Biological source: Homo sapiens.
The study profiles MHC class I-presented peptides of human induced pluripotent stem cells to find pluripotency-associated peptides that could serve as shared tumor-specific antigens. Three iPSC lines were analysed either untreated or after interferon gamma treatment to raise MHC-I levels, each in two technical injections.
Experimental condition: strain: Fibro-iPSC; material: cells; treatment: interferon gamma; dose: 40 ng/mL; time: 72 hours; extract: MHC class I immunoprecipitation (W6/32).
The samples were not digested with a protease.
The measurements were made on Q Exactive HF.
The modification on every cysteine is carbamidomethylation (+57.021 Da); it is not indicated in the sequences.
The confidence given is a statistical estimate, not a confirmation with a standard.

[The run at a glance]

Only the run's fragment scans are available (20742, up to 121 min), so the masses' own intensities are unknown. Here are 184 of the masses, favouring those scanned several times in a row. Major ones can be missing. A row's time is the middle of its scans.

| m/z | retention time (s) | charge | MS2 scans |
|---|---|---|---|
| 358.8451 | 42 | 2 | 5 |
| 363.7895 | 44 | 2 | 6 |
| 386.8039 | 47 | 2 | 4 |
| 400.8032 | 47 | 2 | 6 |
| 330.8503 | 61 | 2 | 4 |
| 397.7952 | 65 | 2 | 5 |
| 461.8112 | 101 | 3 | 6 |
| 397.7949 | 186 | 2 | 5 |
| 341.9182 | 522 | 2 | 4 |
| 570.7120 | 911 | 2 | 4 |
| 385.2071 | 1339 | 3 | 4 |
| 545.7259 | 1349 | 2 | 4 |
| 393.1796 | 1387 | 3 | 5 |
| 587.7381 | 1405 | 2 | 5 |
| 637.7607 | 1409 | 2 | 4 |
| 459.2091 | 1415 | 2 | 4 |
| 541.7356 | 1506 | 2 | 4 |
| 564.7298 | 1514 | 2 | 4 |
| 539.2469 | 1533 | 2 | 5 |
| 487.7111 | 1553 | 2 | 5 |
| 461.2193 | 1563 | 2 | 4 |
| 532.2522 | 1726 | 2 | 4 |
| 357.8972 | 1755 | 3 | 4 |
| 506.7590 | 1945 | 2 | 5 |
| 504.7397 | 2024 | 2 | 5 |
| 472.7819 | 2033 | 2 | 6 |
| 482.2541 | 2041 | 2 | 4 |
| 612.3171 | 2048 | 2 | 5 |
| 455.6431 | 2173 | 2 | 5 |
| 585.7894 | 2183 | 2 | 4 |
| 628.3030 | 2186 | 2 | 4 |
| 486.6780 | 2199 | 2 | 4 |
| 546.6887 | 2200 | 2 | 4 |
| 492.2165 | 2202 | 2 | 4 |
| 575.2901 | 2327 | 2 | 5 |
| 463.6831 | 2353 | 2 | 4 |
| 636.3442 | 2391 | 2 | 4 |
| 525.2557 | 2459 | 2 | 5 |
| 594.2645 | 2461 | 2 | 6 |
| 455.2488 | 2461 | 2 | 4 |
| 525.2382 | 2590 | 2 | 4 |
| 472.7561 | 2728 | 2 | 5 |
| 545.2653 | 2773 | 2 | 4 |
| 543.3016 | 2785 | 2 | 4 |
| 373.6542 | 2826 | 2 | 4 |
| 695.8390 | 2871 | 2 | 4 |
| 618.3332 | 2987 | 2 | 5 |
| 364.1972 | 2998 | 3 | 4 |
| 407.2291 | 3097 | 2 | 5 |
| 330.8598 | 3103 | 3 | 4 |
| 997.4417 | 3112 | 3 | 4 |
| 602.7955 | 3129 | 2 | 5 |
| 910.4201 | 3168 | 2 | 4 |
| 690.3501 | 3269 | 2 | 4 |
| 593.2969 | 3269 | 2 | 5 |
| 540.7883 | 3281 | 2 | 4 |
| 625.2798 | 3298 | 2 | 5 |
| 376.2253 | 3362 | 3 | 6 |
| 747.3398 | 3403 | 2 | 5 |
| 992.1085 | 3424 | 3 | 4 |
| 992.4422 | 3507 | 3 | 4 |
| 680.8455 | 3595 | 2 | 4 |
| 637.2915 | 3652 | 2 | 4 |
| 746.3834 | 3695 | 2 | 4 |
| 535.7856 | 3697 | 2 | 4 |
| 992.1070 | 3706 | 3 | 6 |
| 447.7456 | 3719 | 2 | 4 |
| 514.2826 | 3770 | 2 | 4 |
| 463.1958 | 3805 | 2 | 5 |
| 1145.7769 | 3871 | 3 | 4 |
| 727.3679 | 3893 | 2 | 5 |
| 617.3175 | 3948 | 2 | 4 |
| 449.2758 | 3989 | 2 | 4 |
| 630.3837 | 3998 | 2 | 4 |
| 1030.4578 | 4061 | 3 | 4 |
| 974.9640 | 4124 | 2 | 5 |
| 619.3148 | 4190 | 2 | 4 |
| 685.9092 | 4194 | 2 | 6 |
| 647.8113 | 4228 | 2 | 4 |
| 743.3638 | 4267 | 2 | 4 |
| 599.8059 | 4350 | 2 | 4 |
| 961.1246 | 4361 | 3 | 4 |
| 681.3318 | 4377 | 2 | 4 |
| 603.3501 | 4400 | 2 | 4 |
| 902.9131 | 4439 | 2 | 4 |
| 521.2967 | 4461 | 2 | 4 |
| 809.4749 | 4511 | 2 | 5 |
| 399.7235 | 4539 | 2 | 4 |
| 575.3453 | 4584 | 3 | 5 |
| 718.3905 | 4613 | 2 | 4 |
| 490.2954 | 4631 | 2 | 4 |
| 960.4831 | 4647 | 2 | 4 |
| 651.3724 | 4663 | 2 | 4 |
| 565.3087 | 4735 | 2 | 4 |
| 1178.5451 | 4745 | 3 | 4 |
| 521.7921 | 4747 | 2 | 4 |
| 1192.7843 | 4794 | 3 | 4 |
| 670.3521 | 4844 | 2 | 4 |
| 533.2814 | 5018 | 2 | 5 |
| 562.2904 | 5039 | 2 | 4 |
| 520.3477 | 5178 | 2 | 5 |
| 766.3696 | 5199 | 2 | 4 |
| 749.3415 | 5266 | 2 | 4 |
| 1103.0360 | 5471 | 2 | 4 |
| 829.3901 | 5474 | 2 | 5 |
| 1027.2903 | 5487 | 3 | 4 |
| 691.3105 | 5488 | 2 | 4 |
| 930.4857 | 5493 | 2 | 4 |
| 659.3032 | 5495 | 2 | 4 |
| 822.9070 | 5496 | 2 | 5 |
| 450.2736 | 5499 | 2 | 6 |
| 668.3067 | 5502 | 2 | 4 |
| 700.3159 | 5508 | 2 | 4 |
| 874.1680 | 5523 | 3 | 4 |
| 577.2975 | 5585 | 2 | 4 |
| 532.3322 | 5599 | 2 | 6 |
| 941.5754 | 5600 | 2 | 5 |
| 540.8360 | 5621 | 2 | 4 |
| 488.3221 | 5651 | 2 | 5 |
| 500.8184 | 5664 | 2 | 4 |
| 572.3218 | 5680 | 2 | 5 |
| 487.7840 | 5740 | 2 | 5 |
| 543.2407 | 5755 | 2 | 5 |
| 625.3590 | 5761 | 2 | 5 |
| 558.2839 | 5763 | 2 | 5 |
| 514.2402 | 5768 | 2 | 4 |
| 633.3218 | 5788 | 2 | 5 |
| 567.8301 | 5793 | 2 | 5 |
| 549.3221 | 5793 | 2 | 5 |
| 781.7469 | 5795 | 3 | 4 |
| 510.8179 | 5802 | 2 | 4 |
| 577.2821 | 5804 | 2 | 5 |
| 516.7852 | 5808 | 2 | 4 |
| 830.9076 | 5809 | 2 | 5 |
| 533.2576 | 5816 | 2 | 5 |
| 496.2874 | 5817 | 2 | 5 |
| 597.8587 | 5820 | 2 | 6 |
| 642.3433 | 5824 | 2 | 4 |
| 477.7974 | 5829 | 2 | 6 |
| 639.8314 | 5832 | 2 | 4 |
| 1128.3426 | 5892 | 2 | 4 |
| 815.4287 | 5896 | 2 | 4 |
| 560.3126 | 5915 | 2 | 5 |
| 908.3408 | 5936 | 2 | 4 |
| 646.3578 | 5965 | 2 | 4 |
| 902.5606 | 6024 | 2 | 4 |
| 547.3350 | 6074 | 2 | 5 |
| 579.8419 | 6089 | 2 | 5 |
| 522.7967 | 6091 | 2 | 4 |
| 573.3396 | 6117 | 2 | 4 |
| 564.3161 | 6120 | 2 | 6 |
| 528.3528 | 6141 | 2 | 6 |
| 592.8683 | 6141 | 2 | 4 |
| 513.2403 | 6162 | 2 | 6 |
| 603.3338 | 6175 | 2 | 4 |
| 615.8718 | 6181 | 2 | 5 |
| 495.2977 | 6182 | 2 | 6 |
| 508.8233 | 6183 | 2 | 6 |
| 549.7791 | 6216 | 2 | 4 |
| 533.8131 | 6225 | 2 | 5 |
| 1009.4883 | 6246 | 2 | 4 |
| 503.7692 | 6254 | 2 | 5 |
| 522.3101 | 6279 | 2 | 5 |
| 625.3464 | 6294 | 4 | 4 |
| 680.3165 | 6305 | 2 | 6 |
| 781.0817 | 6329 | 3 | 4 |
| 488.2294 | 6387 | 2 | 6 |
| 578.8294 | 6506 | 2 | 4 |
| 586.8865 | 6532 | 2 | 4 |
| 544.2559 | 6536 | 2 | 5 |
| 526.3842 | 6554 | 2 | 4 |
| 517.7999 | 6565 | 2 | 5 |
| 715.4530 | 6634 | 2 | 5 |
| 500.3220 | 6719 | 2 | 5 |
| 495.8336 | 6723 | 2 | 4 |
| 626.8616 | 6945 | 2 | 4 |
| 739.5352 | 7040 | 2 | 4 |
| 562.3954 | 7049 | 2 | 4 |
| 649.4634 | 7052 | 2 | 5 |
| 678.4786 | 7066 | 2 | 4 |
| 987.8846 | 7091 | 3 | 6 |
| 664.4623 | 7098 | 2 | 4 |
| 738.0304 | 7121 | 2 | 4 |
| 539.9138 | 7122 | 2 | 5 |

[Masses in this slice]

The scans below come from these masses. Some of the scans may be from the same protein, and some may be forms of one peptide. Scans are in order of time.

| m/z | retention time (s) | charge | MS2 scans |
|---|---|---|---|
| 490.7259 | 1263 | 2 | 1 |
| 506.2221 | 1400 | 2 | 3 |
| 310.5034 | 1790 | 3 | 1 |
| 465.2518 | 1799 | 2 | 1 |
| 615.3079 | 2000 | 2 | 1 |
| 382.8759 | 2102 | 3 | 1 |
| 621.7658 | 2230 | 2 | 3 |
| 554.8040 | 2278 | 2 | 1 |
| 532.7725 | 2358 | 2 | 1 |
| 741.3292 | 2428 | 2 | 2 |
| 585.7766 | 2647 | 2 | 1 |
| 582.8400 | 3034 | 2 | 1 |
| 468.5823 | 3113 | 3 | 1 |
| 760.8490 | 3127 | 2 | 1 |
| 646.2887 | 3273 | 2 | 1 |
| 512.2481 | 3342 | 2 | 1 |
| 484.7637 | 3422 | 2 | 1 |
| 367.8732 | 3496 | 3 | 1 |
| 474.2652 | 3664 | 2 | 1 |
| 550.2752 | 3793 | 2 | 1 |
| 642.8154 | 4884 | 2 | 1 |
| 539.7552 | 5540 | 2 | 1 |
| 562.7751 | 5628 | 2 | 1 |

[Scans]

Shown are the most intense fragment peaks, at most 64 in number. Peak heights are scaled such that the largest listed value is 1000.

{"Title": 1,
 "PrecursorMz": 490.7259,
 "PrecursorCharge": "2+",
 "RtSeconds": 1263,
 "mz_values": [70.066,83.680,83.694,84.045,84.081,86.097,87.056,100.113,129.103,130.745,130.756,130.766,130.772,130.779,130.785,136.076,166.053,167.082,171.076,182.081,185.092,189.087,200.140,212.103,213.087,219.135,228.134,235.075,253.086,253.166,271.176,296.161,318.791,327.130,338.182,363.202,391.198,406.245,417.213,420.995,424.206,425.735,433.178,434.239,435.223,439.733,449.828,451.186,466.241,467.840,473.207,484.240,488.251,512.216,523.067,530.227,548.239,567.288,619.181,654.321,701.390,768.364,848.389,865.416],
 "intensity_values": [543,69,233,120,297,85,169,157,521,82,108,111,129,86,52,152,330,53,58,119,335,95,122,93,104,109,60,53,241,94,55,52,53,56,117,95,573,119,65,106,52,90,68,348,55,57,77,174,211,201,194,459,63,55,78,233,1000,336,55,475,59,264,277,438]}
Fragment annotation:
182.08	y1 +Y
338.18	y2 +R
466.24	y3 +Q
567.29	y4 +T
654.32	y5 +S
768.36	y6 +N
865.42	y7 +P
213.09	b2 +DP
327.13	b3 +N
848.39	y7-NH3
424.21	y7-H2O++
185.09	a2
70.07	imm(P)
84.05	imm(Q-NH3)
87.06	imm(N)
136.08	imm(Y)
Assignment: DPNSTQRY
Probability: 0.99
From: Exportin-5 (XPO5, Q9HAV4)

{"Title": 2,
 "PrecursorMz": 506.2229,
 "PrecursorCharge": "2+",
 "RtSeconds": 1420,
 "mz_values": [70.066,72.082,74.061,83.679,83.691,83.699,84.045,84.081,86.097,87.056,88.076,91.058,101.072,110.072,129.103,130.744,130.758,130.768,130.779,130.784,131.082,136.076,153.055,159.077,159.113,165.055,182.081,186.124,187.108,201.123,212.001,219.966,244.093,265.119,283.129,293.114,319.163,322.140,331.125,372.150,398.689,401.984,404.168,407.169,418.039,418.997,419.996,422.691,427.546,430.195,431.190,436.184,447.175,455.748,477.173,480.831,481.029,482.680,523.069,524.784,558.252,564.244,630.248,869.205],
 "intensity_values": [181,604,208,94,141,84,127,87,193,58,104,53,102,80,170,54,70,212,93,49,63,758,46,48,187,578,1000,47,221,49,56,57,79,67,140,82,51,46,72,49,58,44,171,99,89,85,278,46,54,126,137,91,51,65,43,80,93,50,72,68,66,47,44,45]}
Fragment annotation:
182.08	y1 +Y
283.13	y2 +T
187.11	b2 +VS
430.20	b4 +DQ
558.25	b5 +Q
265.12	y2-H2O
322.14	y3-H2O
436.18	y4-H2O
564.24	y5-H2O
159.11	a2
331.13	int. SDQ
372.15	int. DQQ
72.08	imm(V)
74.06	imm(T)
84.05	imm(Q-NH3)
87.06	imm(N)
101.07	imm(Q)
136.08	imm(Y)
Assignment: VSDQQNGTY
Probability: 0.99
From: E3 ubiquitin-protein ligase TRIM71 (TRIM71, Q2Q1W2)

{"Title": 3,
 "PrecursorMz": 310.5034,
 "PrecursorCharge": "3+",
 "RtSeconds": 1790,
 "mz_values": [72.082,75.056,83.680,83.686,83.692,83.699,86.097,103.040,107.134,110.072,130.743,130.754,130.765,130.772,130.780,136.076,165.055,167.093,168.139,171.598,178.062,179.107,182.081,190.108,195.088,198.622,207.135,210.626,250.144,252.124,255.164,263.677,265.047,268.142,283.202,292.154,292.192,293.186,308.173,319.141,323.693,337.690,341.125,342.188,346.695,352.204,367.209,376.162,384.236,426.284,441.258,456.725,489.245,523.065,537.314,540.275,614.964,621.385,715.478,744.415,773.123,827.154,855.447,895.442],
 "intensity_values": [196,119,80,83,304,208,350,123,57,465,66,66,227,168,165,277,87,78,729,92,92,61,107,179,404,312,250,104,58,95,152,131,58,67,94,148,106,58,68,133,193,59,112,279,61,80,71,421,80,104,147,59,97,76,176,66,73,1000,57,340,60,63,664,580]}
Fragment annotation:
182.08	y1 +Y
319.14	y2 +H
376.16	y3 +G
489.25	y4 +I
744.42	y6 +RV
342.19	b3 +GQR
171.60	b3++
441.26	b4 +V
855.45	y7-NH3
537.31	b5-NH3
308.17	int. IGH
384.24	int. QRV
426.28	int. RVIG
72.08	imm(V)
86.10	imm(L/I)
110.07	imm(H)
136.08	imm(Y)
Assignment: GQRVIGHY
Probability: 0.99
From: Acyl-CoA 6-desaturase (FADS2, O95864)

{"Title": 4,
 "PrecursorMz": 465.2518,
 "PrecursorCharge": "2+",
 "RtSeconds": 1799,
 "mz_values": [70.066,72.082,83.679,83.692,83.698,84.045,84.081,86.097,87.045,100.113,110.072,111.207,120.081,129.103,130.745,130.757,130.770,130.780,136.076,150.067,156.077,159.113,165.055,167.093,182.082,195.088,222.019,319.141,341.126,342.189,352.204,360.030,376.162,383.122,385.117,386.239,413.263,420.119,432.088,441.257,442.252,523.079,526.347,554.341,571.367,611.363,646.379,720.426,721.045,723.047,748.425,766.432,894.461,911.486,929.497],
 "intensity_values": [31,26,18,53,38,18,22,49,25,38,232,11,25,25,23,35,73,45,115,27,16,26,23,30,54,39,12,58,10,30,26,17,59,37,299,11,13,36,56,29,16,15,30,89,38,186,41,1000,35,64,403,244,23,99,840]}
The same neutral mass as scan 3, at another charge and at about the same time. Shared peaks include that scan's b3, b4, y1, y2 and y3.
Fragment annotation:
182.08	y1 +Y
319.14	y2 +H
376.16	y3 +G
342.19	b3 +GQR
441.26	b4 +V
554.34	b5 +I
611.36	b6 +G
748.43	b7 +H
413.26	a4
526.35	a5
720.43	a7
929.50	precursor
72.08	imm(V)
84.05	imm(Q-NH3)
86.10	imm(L/I)
110.07	imm(H)
136.08	imm(Y)
Assignment: GQRVIGHY
Probability: 0.99
From: Acyl-CoA 6-desaturase (FADS2, O95864)

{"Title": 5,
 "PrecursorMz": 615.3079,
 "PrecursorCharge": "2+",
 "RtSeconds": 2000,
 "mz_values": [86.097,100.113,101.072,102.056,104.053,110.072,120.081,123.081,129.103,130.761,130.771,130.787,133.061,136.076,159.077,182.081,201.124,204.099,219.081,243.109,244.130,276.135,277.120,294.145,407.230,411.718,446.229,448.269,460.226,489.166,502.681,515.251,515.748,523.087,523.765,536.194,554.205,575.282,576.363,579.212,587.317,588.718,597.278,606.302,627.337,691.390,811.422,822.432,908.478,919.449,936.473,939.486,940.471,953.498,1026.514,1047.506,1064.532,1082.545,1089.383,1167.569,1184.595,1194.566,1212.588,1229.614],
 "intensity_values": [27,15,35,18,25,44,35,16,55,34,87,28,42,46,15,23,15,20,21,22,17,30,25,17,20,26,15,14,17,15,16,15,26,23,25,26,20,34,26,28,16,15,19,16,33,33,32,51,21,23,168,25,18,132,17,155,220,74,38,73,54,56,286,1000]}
Fragment annotation:
294.15	y2 +QF
448.27	b3 +RKY
576.36	b4 +K
691.39	b5 +D
822.43	b6 +M
411.72	b6++
936.47	b7 +N
1064.53	b8 +Q
276.14	y2-H2O
277.12	y2-NH3
919.45	b7-NH3
460.23	b7-NH3++
1047.51	b8-NH3
523.77	b8-H2O++
908.48	a7
606.30	precursor-H2O++
1229.61	precursor
101.07	imm(Q)
104.05	imm(M)
120.08	imm(F)
136.08	imm(Y)
Assignment: RKYKDMNQF
Probability: 0.99
From: Vigilin (HDLBP, Q00341)

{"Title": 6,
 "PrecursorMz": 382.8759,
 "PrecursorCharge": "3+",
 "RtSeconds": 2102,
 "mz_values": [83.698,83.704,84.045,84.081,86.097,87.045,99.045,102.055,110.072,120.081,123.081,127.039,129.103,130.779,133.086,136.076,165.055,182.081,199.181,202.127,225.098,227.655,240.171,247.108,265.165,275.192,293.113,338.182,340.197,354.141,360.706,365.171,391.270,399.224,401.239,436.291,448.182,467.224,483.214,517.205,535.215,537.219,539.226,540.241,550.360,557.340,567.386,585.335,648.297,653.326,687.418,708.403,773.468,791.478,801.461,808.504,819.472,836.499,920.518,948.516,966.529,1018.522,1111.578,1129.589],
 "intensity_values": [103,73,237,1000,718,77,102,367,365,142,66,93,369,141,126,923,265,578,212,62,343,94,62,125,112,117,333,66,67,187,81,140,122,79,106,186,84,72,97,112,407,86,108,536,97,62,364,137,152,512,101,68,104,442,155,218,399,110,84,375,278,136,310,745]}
Fragment annotation:
182.08	y1 +Y
448.18	y3 +HE
535.22	y4 +S
648.30	y5 +L
1018.52	y8 +KLE
129.10	b2++ +KK
836.50	b7
293.11	y2-H2O
517.21	y4-H2O
240.17	b2-NH3
819.47	b7-NH3
948.52	b8-NH3
808.50	a7
338.18	int. LSH
354.14	int. SHE
467.22	int. ELSH
84.05	imm(E-H2O)
84.08	imm(K-NH3)
86.10	imm(L/I)
102.06	imm(E)
110.07	imm(H)
136.08	imm(Y)
Assignment: KKLELSHEY
Probability: 0.99
From: Chromodomain-helicase-DNA-binding protein 8 (CHD8, Q9HCK8)

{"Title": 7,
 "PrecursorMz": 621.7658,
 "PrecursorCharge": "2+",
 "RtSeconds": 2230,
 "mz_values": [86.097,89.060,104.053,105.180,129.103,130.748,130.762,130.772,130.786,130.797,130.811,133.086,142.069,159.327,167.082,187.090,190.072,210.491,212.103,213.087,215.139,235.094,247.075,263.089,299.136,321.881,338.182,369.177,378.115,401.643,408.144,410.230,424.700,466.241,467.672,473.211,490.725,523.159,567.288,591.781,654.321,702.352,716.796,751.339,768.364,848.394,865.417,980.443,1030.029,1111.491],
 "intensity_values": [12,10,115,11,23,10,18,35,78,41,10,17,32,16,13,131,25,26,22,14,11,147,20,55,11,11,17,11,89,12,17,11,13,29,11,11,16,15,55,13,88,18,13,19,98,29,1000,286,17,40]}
Compared with scan 1, this peptide measures about 262.08 Da heavier. The peaks in common include scan 1's y2, y3, y4, y5, y6 and y7.
Fragment annotation:
338.18	y2 +RY
466.24	y3 +Q
567.29	y4 +T
654.32	y5 +S
768.36	y6 +N
865.42	y7 +P
980.44	y8 +D
490.73	y8++
1111.49	y9 +M
263.09	b2 +MM
378.12	b3 +D
751.34	y6-NH3
848.39	y7-NH3
424.70	y7-NH3++
235.09	a2
212.10	int. PN
213.09	int. DP
247.08	int. MD
299.14	int. PNS
104.05	imm(M)
Assignment: MMDPNSTQRY
Probability: 0.99
From: Exportin-5 (XPO5, Q9HAV4)

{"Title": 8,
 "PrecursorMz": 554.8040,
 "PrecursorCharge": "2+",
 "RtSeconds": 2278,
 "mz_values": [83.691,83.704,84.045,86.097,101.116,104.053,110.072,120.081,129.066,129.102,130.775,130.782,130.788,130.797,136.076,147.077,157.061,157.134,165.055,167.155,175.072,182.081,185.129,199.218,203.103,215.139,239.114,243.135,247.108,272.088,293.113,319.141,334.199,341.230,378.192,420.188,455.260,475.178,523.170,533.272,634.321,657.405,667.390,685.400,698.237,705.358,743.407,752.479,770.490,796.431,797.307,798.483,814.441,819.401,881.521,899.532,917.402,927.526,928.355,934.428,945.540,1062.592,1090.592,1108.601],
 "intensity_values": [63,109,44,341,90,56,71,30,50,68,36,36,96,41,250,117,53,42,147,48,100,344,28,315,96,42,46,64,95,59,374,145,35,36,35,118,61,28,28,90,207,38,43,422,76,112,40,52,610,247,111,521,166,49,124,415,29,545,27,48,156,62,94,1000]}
Fragment annotation:
182.08	y1 +Y
185.13	b2 +AL
341.23	b3 +R
685.40	b6 +KSE
798.48	b7 +I
927.53	b8 +E
293.11	y2-H2O
667.39	b6-H2O
334.20	b6-H2O++
455.26	b8-H2O++
157.13	a2
657.41	a6
770.49	a7
899.53	a8
1108.60	precursor
84.05	imm(E-H2O)
86.10	imm(L/I)
136.08	imm(Y)
Assignment: ALRKSEIEY
Probability: 0.99
From: Large ribosomal subunit protein eL30 (RPL30, P62888)

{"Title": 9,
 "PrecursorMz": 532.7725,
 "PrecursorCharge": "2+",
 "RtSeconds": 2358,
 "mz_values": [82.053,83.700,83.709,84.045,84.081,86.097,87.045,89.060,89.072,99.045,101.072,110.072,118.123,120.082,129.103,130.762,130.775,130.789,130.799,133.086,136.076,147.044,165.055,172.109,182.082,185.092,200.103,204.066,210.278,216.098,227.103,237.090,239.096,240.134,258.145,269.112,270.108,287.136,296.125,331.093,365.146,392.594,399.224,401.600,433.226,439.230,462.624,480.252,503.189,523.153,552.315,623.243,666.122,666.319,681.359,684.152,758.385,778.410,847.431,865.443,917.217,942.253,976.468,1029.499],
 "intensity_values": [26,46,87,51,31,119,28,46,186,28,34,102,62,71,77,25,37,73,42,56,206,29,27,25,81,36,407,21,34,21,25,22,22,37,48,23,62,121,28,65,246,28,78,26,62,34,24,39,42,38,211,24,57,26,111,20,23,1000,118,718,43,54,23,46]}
Fragment annotation:
182.08	y1 +Y
439.23	y3 +RT
552.32	y4 +L
681.36	y5 +E
778.41	y6 +P
865.44	y7 +S
433.23	y7++
200.10	b2 +AQ
287.14	b3 +S
847.43	y7-H2O
976.47	y8-NH3
270.11	b3-NH3
172.11	a2
185.09	int. SP
216.10	int. QS
227.10	int. PE
84.05	imm(E-H2O)
86.10	imm(L/I)
101.07	imm(Q)
136.08	imm(Y)
Assignment: AQSPELRTY
Probability: 0.99
From: 28S rRNA (uridine-N(3))-methyltransferase (SPOUT1, Q5T280)

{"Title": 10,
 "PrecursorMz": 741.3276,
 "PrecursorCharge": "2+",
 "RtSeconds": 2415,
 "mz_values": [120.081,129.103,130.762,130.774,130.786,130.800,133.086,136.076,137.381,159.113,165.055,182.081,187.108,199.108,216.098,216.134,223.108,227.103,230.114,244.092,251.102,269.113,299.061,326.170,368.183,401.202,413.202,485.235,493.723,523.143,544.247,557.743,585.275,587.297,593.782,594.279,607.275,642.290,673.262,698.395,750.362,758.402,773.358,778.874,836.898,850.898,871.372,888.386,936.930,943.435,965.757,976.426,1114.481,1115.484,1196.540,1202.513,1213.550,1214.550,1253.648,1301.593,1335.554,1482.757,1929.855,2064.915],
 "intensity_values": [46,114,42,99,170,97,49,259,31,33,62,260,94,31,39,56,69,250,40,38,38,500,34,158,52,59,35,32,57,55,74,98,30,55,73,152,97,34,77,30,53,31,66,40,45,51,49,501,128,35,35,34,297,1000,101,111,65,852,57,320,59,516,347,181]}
Fragment annotation:
182.08	y1 +Y
269.11	y2 +S
368.18	y3 +V
594.28	y5 +PE
216.13	b2 +SK
587.30	b5 +FSH
773.36	b7 +DA
888.39	b8 +D
1114.48	b10 +PE
557.74	b10++
1213.55	b11 +V
607.28	b11++
251.10	y2-H2O
199.11	b2-NH3
326.17	int. PEV
413.20	int. PEVS
120.08	imm(F)
136.08	imm(Y)
Assignment: SKFSHDADPEVSY
Probability: 0.95
From: 26S proteasome non-ATPase regulatory subunit 2 (PSMD2, Q13200)

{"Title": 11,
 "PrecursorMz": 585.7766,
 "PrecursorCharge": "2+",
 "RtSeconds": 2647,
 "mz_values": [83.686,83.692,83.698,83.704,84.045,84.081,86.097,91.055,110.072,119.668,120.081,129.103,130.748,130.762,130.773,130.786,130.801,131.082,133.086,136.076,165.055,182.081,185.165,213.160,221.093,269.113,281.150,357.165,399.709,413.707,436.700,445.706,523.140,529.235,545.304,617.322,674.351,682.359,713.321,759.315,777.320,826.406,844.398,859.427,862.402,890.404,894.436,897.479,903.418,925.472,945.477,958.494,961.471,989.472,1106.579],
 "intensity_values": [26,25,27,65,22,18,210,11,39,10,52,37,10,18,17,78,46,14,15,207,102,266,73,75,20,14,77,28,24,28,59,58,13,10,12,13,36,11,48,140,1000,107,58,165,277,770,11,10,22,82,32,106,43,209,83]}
Fragment annotation:
182.08	y1 +Y
281.15	y2 +V
777.32	b6
890.40	b7 +L
445.71	b7++
989.47	b8 +V
713.32	b6-CH4SO
759.32	b6-H2O
826.41	b7-CH4SO
436.70	b7-H2O++
925.47	b8-CH4SO
221.09	a2
961.47	a8
185.17	int. LV-CO
213.16	int. LV
529.24	int. ERQD
84.05	imm(E-H2O)
86.10	imm(L/I)
136.08	imm(Y)
Assignment: M(ox)TERQDLVY
Probability: 0.90
From: E3 ubiquitin-protein ligase UBR5 (UBR5, O95071)

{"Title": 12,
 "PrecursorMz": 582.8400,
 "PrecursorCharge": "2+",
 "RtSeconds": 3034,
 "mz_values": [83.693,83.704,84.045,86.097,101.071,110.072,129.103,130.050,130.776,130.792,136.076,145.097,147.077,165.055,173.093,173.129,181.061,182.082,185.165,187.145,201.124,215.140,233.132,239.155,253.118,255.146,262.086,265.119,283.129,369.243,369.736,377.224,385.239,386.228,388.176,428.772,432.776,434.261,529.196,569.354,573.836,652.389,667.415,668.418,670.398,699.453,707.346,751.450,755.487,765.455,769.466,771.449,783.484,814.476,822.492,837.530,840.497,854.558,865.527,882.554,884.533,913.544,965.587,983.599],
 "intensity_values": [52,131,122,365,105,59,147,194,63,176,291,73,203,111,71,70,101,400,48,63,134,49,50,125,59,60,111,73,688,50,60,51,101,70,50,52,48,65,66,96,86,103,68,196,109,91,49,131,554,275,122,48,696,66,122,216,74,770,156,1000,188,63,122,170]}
Fragment annotation:
182.08	y1 +Y
283.13	y2 +T
569.35	b5
670.40	b6 +T
783.48	b7 +L
882.55	b8 +V
983.60	b9 +T
265.12	y2-H2O
652.39	b6-H2O
865.53	b8-NH3
432.78	b8-H2O++
965.59	b9-H2O
755.49	a7
854.56	a8
573.84	precursor-H2O++
173.13	int. VT-CO
187.15	int. TL-CO
201.12	int. VT
215.14	int. TL
86.10	imm(L/I)
136.08	imm(Y)
Assignment: RKGINTLVTY
Probability: 0.99
From: Cytochrome c oxidase subunit 5A, mitochondrial (COX5A, P20674)

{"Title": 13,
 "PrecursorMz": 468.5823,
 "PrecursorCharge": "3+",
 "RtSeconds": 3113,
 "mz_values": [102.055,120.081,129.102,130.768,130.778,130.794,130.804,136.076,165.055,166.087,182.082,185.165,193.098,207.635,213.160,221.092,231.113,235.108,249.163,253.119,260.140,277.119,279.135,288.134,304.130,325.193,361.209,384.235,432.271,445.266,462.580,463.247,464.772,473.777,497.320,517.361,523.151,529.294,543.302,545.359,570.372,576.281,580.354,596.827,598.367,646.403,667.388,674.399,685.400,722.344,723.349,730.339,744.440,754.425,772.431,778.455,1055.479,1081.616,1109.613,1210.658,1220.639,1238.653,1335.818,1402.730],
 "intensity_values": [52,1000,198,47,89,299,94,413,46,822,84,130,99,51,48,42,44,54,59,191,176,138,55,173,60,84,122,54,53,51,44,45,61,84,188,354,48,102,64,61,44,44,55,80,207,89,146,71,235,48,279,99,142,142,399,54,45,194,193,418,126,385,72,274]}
Fragment annotation:
166.09	y1 +F
730.34	y6
432.27	b3 +RKF
545.36	b4 +L
674.40	b5 +E
445.27	b7++ +SK
473.78	b8++ +G
1109.61	b9 +Y
1238.65	b10 +E
277.12	y2-H2O
207.64	b3-H2O++
464.77	b8-H2O++
1220.64	b10-H2O
517.36	a4
646.40	a5
1081.62	a9
1210.66	a10
462.58	precursor-H2O+++
102.06	imm(E)
120.08	imm(F)
136.08	imm(Y)
Assignment: RKFLESKGYEF
Probability: 0.99
From: Glutamine--fructose-6-phosphate aminotransferase [isomerizing] 2 (GFPT2, O94808)
Further peaks fit a co-eluting peptide: RQVLTSSF (2+, m/z 469.26): y2 253.12, b3 384.24, b4 497.32, b5 598.37, b6 685.40, b7 772.43

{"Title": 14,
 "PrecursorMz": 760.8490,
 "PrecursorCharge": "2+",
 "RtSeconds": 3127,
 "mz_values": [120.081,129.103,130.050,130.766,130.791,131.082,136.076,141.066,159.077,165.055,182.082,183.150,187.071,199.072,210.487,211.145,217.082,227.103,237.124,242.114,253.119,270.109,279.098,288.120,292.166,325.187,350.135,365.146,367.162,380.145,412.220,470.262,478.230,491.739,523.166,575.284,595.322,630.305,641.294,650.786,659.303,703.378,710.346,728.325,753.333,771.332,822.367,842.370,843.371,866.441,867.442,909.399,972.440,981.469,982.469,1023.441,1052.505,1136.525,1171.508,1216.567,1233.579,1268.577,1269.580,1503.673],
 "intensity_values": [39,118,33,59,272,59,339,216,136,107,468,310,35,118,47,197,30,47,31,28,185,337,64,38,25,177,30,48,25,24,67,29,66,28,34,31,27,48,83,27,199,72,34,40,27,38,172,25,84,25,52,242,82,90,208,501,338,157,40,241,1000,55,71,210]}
Fragment annotation:
182.08	y1 +Y
253.12	y2 +A
659.30	y5 +KYD
822.37	y6 +Y
909.40	y7 +S
1023.44	y8 +N
1136.53	y9 +L
1233.58	y10 +P
159.08	b2 +AS
288.12	b3 +E
1268.58	b11
350.14	y3-H2O
641.29	y5-H2O
141.07	b2-H2O
270.11	b3-H2O
367.16	b4-H2O
131.08	a2
183.15	int. PL-CO
187.07	int. DA
199.07	int. SE-H2O
211.15	int. PL
217.08	int. SE
227.10	int. EP
279.10	int. YD
292.17	int. YK
325.19	int. PLN
365.15	int. NSY
412.22	int. PLNS
478.23	int. LNSY
575.28	int. PLNSY
703.38	int. PLNSYK
136.08	imm(Y)
1269.58	b11 isotope
Assignment: ASEPLNSYKYDAY
Probability: 0.99
From: NEDD4-binding protein 2 (N4BP2, Q86UW6)

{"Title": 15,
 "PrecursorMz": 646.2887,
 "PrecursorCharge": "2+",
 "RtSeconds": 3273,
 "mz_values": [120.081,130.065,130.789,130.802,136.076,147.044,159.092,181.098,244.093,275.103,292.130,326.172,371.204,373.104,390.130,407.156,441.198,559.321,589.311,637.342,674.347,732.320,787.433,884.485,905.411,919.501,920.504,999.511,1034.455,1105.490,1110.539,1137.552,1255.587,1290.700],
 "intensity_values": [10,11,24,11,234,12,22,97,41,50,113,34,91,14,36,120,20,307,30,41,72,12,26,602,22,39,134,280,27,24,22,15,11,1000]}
Fragment annotation:
905.41	y8
1034.46	y9 +E
1105.49	y10 +A
159.09	imm(W)
Assignment: WAEGTEEGARW
Probability: 0.90
From: Protein OS-9 (OS9, Q13438)
Further peaks fit a co-eluting peptide: YQDPLDPTRSV (2+, m/z 645.82): b2 292.13, b3 407.16, y5 559.32, y6 674.35, b6 732.32, y7 787.43, y8 884.49, y9 999.51

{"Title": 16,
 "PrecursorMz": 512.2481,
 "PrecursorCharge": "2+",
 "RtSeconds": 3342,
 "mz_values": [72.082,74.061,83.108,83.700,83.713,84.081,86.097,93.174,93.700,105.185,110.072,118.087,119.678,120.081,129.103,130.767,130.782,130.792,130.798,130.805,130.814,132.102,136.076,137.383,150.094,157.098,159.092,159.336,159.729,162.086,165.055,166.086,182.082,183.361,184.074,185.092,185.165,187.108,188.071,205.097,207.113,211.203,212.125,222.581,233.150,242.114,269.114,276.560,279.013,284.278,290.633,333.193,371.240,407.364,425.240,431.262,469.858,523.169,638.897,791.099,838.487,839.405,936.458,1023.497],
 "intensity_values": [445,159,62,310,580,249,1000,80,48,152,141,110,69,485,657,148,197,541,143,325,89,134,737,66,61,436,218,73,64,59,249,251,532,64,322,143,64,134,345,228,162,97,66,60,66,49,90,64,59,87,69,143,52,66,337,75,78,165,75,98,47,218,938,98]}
Fragment annotation:
205.10	y1 +W
333.19	y2 +K
839.41	y7
936.46	y8 +P
185.09	b2 +SP
242.11	b3 +G
157.10	a2
1023.50	precursor
84.08	imm(K-NH3)
120.08	imm(F)
159.09	imm(W)
Assignment: SPGSQFSKW
Probability: 0.99
From: Forkhead box protein O1 (FOXO1, Q12778)

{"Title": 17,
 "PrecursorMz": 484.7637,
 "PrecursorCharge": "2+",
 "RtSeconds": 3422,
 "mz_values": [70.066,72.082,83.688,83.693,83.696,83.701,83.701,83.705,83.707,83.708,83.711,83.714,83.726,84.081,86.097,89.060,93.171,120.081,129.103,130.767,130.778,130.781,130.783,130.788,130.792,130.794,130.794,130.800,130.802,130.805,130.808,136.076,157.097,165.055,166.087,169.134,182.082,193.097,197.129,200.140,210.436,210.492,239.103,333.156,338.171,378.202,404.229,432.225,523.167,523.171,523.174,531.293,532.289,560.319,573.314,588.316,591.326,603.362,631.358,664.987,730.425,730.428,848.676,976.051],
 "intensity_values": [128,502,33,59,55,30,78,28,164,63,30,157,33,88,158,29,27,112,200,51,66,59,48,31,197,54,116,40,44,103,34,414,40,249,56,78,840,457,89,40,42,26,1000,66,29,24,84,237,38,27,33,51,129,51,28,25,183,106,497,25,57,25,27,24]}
Fragment annotation:
182.08	y1 +Y
239.10	y2 +G
338.17	y3 +V
200.14	b2 +AK
532.29	b6
631.36	b7 +V
730.43	b8 +V
603.36	a7
129.10	int. VG-CO
157.10	int. VG
333.16	int. AGGF
72.08	imm(V)
84.08	imm(K-NH3)
120.08	imm(F)
136.08	imm(Y)
Assignment: AKAGGFVVGY
Probability: 0.98
From: Exportin-5 (XPO5, Q9HAV4)

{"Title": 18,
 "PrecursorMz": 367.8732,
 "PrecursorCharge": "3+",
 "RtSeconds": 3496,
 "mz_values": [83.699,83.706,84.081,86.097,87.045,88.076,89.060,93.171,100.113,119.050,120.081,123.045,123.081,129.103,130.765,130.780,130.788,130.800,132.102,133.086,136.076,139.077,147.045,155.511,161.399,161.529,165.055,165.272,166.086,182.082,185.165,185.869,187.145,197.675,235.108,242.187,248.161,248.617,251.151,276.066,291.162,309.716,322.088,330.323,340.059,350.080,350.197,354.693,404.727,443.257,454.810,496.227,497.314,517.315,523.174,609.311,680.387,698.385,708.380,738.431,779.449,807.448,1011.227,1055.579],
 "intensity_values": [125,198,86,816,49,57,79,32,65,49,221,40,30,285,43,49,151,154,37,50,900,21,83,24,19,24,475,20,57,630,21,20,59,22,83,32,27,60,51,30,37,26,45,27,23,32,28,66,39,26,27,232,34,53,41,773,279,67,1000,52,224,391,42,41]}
Fragment annotation:
182.08	y1 +Y
496.23	b4
248.62	b4++
609.31	b5 +I
708.38	b6 +V
354.69	b6++
807.45	b7 +V
139.08	b2-NH3++
680.39	a6
779.45	a7
86.10	imm(L/I)
136.08	imm(Y)
Assignment: RHSDIVVLY
Probability: 0.99
From: E3 ubiquitin-protein ligase RFWD3 (RFWD3, Q6PCD5)

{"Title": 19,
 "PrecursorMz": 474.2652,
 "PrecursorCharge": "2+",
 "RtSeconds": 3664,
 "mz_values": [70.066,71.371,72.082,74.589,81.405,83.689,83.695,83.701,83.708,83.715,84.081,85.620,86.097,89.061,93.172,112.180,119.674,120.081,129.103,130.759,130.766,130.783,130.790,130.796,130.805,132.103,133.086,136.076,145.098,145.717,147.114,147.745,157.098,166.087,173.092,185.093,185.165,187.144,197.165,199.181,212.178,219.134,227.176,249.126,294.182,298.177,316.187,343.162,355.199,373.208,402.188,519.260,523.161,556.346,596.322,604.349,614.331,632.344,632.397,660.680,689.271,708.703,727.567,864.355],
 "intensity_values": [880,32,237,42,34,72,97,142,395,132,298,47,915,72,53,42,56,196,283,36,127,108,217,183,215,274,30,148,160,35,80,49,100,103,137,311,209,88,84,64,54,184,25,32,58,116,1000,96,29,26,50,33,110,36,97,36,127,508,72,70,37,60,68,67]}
Fragment annotation:
132.10	y1 +L
219.13	y2 +S
316.19	y3 +P
519.26	b5
632.34	b6 +L
298.18	y3-H2O
614.33	b6-H2O
604.35	a6
157.10	int. PS-CO
185.09	int. PS
373.21	int. ASTL
70.07	imm(P)
84.08	imm(K-NH3)
86.10	imm(L/I)
Assignment: KMASTLPSL
Probability: 0.98
From: Forkhead box protein O1 (FOXO1, Q12778)

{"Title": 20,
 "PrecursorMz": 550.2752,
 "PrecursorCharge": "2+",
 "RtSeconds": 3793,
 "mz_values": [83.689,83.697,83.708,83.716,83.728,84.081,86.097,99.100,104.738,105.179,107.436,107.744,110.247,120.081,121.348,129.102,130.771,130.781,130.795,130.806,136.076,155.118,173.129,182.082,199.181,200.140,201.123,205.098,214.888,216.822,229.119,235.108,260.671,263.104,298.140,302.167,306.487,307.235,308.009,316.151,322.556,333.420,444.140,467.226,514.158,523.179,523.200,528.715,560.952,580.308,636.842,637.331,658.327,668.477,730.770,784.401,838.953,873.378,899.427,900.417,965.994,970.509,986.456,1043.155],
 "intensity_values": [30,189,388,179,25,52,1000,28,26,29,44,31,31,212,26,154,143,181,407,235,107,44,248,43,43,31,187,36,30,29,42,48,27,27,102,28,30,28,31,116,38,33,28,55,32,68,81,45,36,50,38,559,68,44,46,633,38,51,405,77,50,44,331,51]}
Fragment annotation:
182.08	y1 +Y
467.23	y3 +ER
580.31	y4 +L
637.33	y5 +G
784.40	y6 +F
899.43	y7 +D
986.46	y8 +S
201.12	b2 +LS
316.15	b3 +D
298.14	b3-H2O
173.13	a2
205.10	int. FG
235.11	int. DF-CO
263.10	int. DF
86.10	imm(L/I)
120.08	imm(F)
136.08	imm(Y)
Assignment: LSDFGLERY
Probability: 0.99
From: Spindle and kinetochore-associated protein 3 (SKA3, Q8IX90)

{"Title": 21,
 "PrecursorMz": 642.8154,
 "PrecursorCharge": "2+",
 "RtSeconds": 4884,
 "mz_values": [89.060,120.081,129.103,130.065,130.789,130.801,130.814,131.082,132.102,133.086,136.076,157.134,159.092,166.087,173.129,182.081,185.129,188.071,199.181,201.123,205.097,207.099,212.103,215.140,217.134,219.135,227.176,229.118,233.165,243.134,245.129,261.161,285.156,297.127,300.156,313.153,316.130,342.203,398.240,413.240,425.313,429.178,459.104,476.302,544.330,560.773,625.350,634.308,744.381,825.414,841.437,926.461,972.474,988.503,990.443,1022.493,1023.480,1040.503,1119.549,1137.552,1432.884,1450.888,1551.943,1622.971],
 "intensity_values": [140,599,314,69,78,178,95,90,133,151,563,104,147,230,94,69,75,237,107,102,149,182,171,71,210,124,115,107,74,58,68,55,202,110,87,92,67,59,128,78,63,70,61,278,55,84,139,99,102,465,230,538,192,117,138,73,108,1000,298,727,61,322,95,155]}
Fragment annotation:
166.09	y1 +F
297.13	y2 +M
825.41	y7
926.46	y8 +T
1040.50	y9 +N
1137.55	y10 +P
245.13	b2 +FP
744.38	b7
988.50	b9 +IM
1119.55	b10 +M
1022.49	y9-H2O
1023.48	y9-NH3
560.77	y10-NH3++
217.13	a2
634.31	precursor-NH3++
212.10	int. PN
313.15	int. PNT
120.08	imm(F)
Assignment: FPNTGARIMMF
Probability: 0.99
From: Protein transport protein Sec23A (SEC23A, Q15436)

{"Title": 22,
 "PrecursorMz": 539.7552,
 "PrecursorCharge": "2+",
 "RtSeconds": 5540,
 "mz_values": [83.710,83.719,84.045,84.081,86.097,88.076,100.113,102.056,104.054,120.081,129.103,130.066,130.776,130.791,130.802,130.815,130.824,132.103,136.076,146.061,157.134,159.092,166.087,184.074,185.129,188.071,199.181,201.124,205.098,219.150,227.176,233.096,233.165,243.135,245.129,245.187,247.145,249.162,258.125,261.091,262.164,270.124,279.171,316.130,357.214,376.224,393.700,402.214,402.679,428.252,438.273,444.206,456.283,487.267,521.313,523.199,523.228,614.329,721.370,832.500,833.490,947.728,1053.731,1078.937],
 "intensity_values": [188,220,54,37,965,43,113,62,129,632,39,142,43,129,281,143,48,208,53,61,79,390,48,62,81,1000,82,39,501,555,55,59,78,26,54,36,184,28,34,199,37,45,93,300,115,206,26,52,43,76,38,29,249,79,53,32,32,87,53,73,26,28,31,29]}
Fragment annotation:
205.10	y1 +W
185.13	b2 +LA
614.33	b6
316.13	y2-H2O
157.13	a2
84.05	imm(E-H2O)
86.10	imm(L/I)
102.06	imm(E)
104.05	imm(M)
159.09	imm(W)
Assignment: LAWSGVMEW
Probability: 0.90
From: Prostate tumor-overexpressed gene 1 protein (PTOV1, Q86YD1)

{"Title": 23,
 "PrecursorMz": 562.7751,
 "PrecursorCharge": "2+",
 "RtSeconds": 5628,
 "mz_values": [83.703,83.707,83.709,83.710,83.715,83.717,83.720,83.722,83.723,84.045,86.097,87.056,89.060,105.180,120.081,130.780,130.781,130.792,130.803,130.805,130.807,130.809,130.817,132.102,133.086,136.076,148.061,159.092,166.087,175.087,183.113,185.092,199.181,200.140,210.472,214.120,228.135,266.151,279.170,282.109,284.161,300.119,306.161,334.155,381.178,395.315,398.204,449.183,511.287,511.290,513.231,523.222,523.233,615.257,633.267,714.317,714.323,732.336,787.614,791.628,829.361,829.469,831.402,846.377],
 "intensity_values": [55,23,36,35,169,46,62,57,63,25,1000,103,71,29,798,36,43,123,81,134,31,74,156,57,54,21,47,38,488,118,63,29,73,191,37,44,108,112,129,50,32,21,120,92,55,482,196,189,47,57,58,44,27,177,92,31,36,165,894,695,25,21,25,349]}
Fragment annotation:
166.09	y1 +F
279.17	y2 +L
334.16	b2 +FW
449.18	b3 +D
633.27	b5 +PS
732.34	b6 +V
846.38	b7 +N
615.26	b5-H2O
714.32	b6-H2O
306.16	a2
185.09	int. PS
200.14	int. NL-CO
214.12	int. VN
228.14	int. NL
266.15	int. PSV-H2O
282.11	int. DPS-H2O
284.16	int. PSV
300.12	int. DPS
398.20	int. PSVN
511.29	int. PSVNL
86.10	imm(L/I)
87.06	imm(N)
120.08	imm(F)
159.09	imm(W)
Assignment: FWDPSVNLF
Probability: 0.99
From: Lysine-specific histone demethylase 1A (KDM1A, O60341)

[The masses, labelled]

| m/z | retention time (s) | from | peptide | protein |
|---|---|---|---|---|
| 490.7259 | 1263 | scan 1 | DPNSTQRY | XPO5 |
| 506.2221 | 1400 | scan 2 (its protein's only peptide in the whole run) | VSDQQNGTY | TRIM71 (rests on one peptide) |
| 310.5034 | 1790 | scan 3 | GQRVIGHY | FADS2 |
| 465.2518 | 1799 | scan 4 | GQRVIGHY | FADS2 |
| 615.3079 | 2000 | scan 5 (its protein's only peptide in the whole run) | RKYKDMNQF | HDLBP (rests on one peptide) |
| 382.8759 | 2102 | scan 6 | KKLELSHEY | CHD8 |
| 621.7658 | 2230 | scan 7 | MMDPNSTQRY | XPO5 |
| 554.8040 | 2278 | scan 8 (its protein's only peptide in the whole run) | ALRKSEIEY | RPL30 (rests on one peptide) |
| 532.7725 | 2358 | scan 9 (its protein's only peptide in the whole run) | AQSPELRTY | SPOUT1 (rests on one peptide) |
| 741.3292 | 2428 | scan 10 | SKFSHDADPEVSY | PSMD2 |
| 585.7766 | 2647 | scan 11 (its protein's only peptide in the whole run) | M(ox)TERQDLVY | UBR5 (rests on one peptide) |
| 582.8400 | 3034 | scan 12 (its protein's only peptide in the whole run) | RKGINTLVTY | COX5A (rests on one peptide) |
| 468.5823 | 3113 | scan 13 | RKFLESKGYEF | GFPT2 |
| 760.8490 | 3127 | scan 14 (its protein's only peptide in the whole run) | ASEPLNSYKYDAY | N4BP2 (rests on one peptide) |
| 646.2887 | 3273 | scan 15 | WAEGTEEGARW | OS9 |
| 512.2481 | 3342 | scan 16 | SPGSQFSKW | FOXO1 |
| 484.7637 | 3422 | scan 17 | AKAGGFVVGY | XPO5 |
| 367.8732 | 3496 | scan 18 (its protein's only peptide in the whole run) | RHSDIVVLY | RFWD3 (rests on one peptide) |
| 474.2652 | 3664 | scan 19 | KMASTLPSL | FOXO1 |
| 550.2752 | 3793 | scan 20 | LSDFGLERY | SKA3 |
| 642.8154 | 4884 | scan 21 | FPNTGARIMMF | SEC23A |
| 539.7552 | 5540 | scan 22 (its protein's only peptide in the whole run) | LAWSGVMEW | PTOV1 (rests on one peptide) |
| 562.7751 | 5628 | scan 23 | FWDPSVNLF | KDM1A |

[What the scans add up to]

- Scans 1, 7 and 17: 3 peptides of Exportin-5 (XPO5, Q9HAV4). These scans cover residues 20-29 and 744-753 of its 1204 residues.
- Scans 16 and 19: 2 peptides of Forkhead box protein O1 (FOXO1, Q12778). These scans cover residues 287-295 and 354-362 of its 655 residues.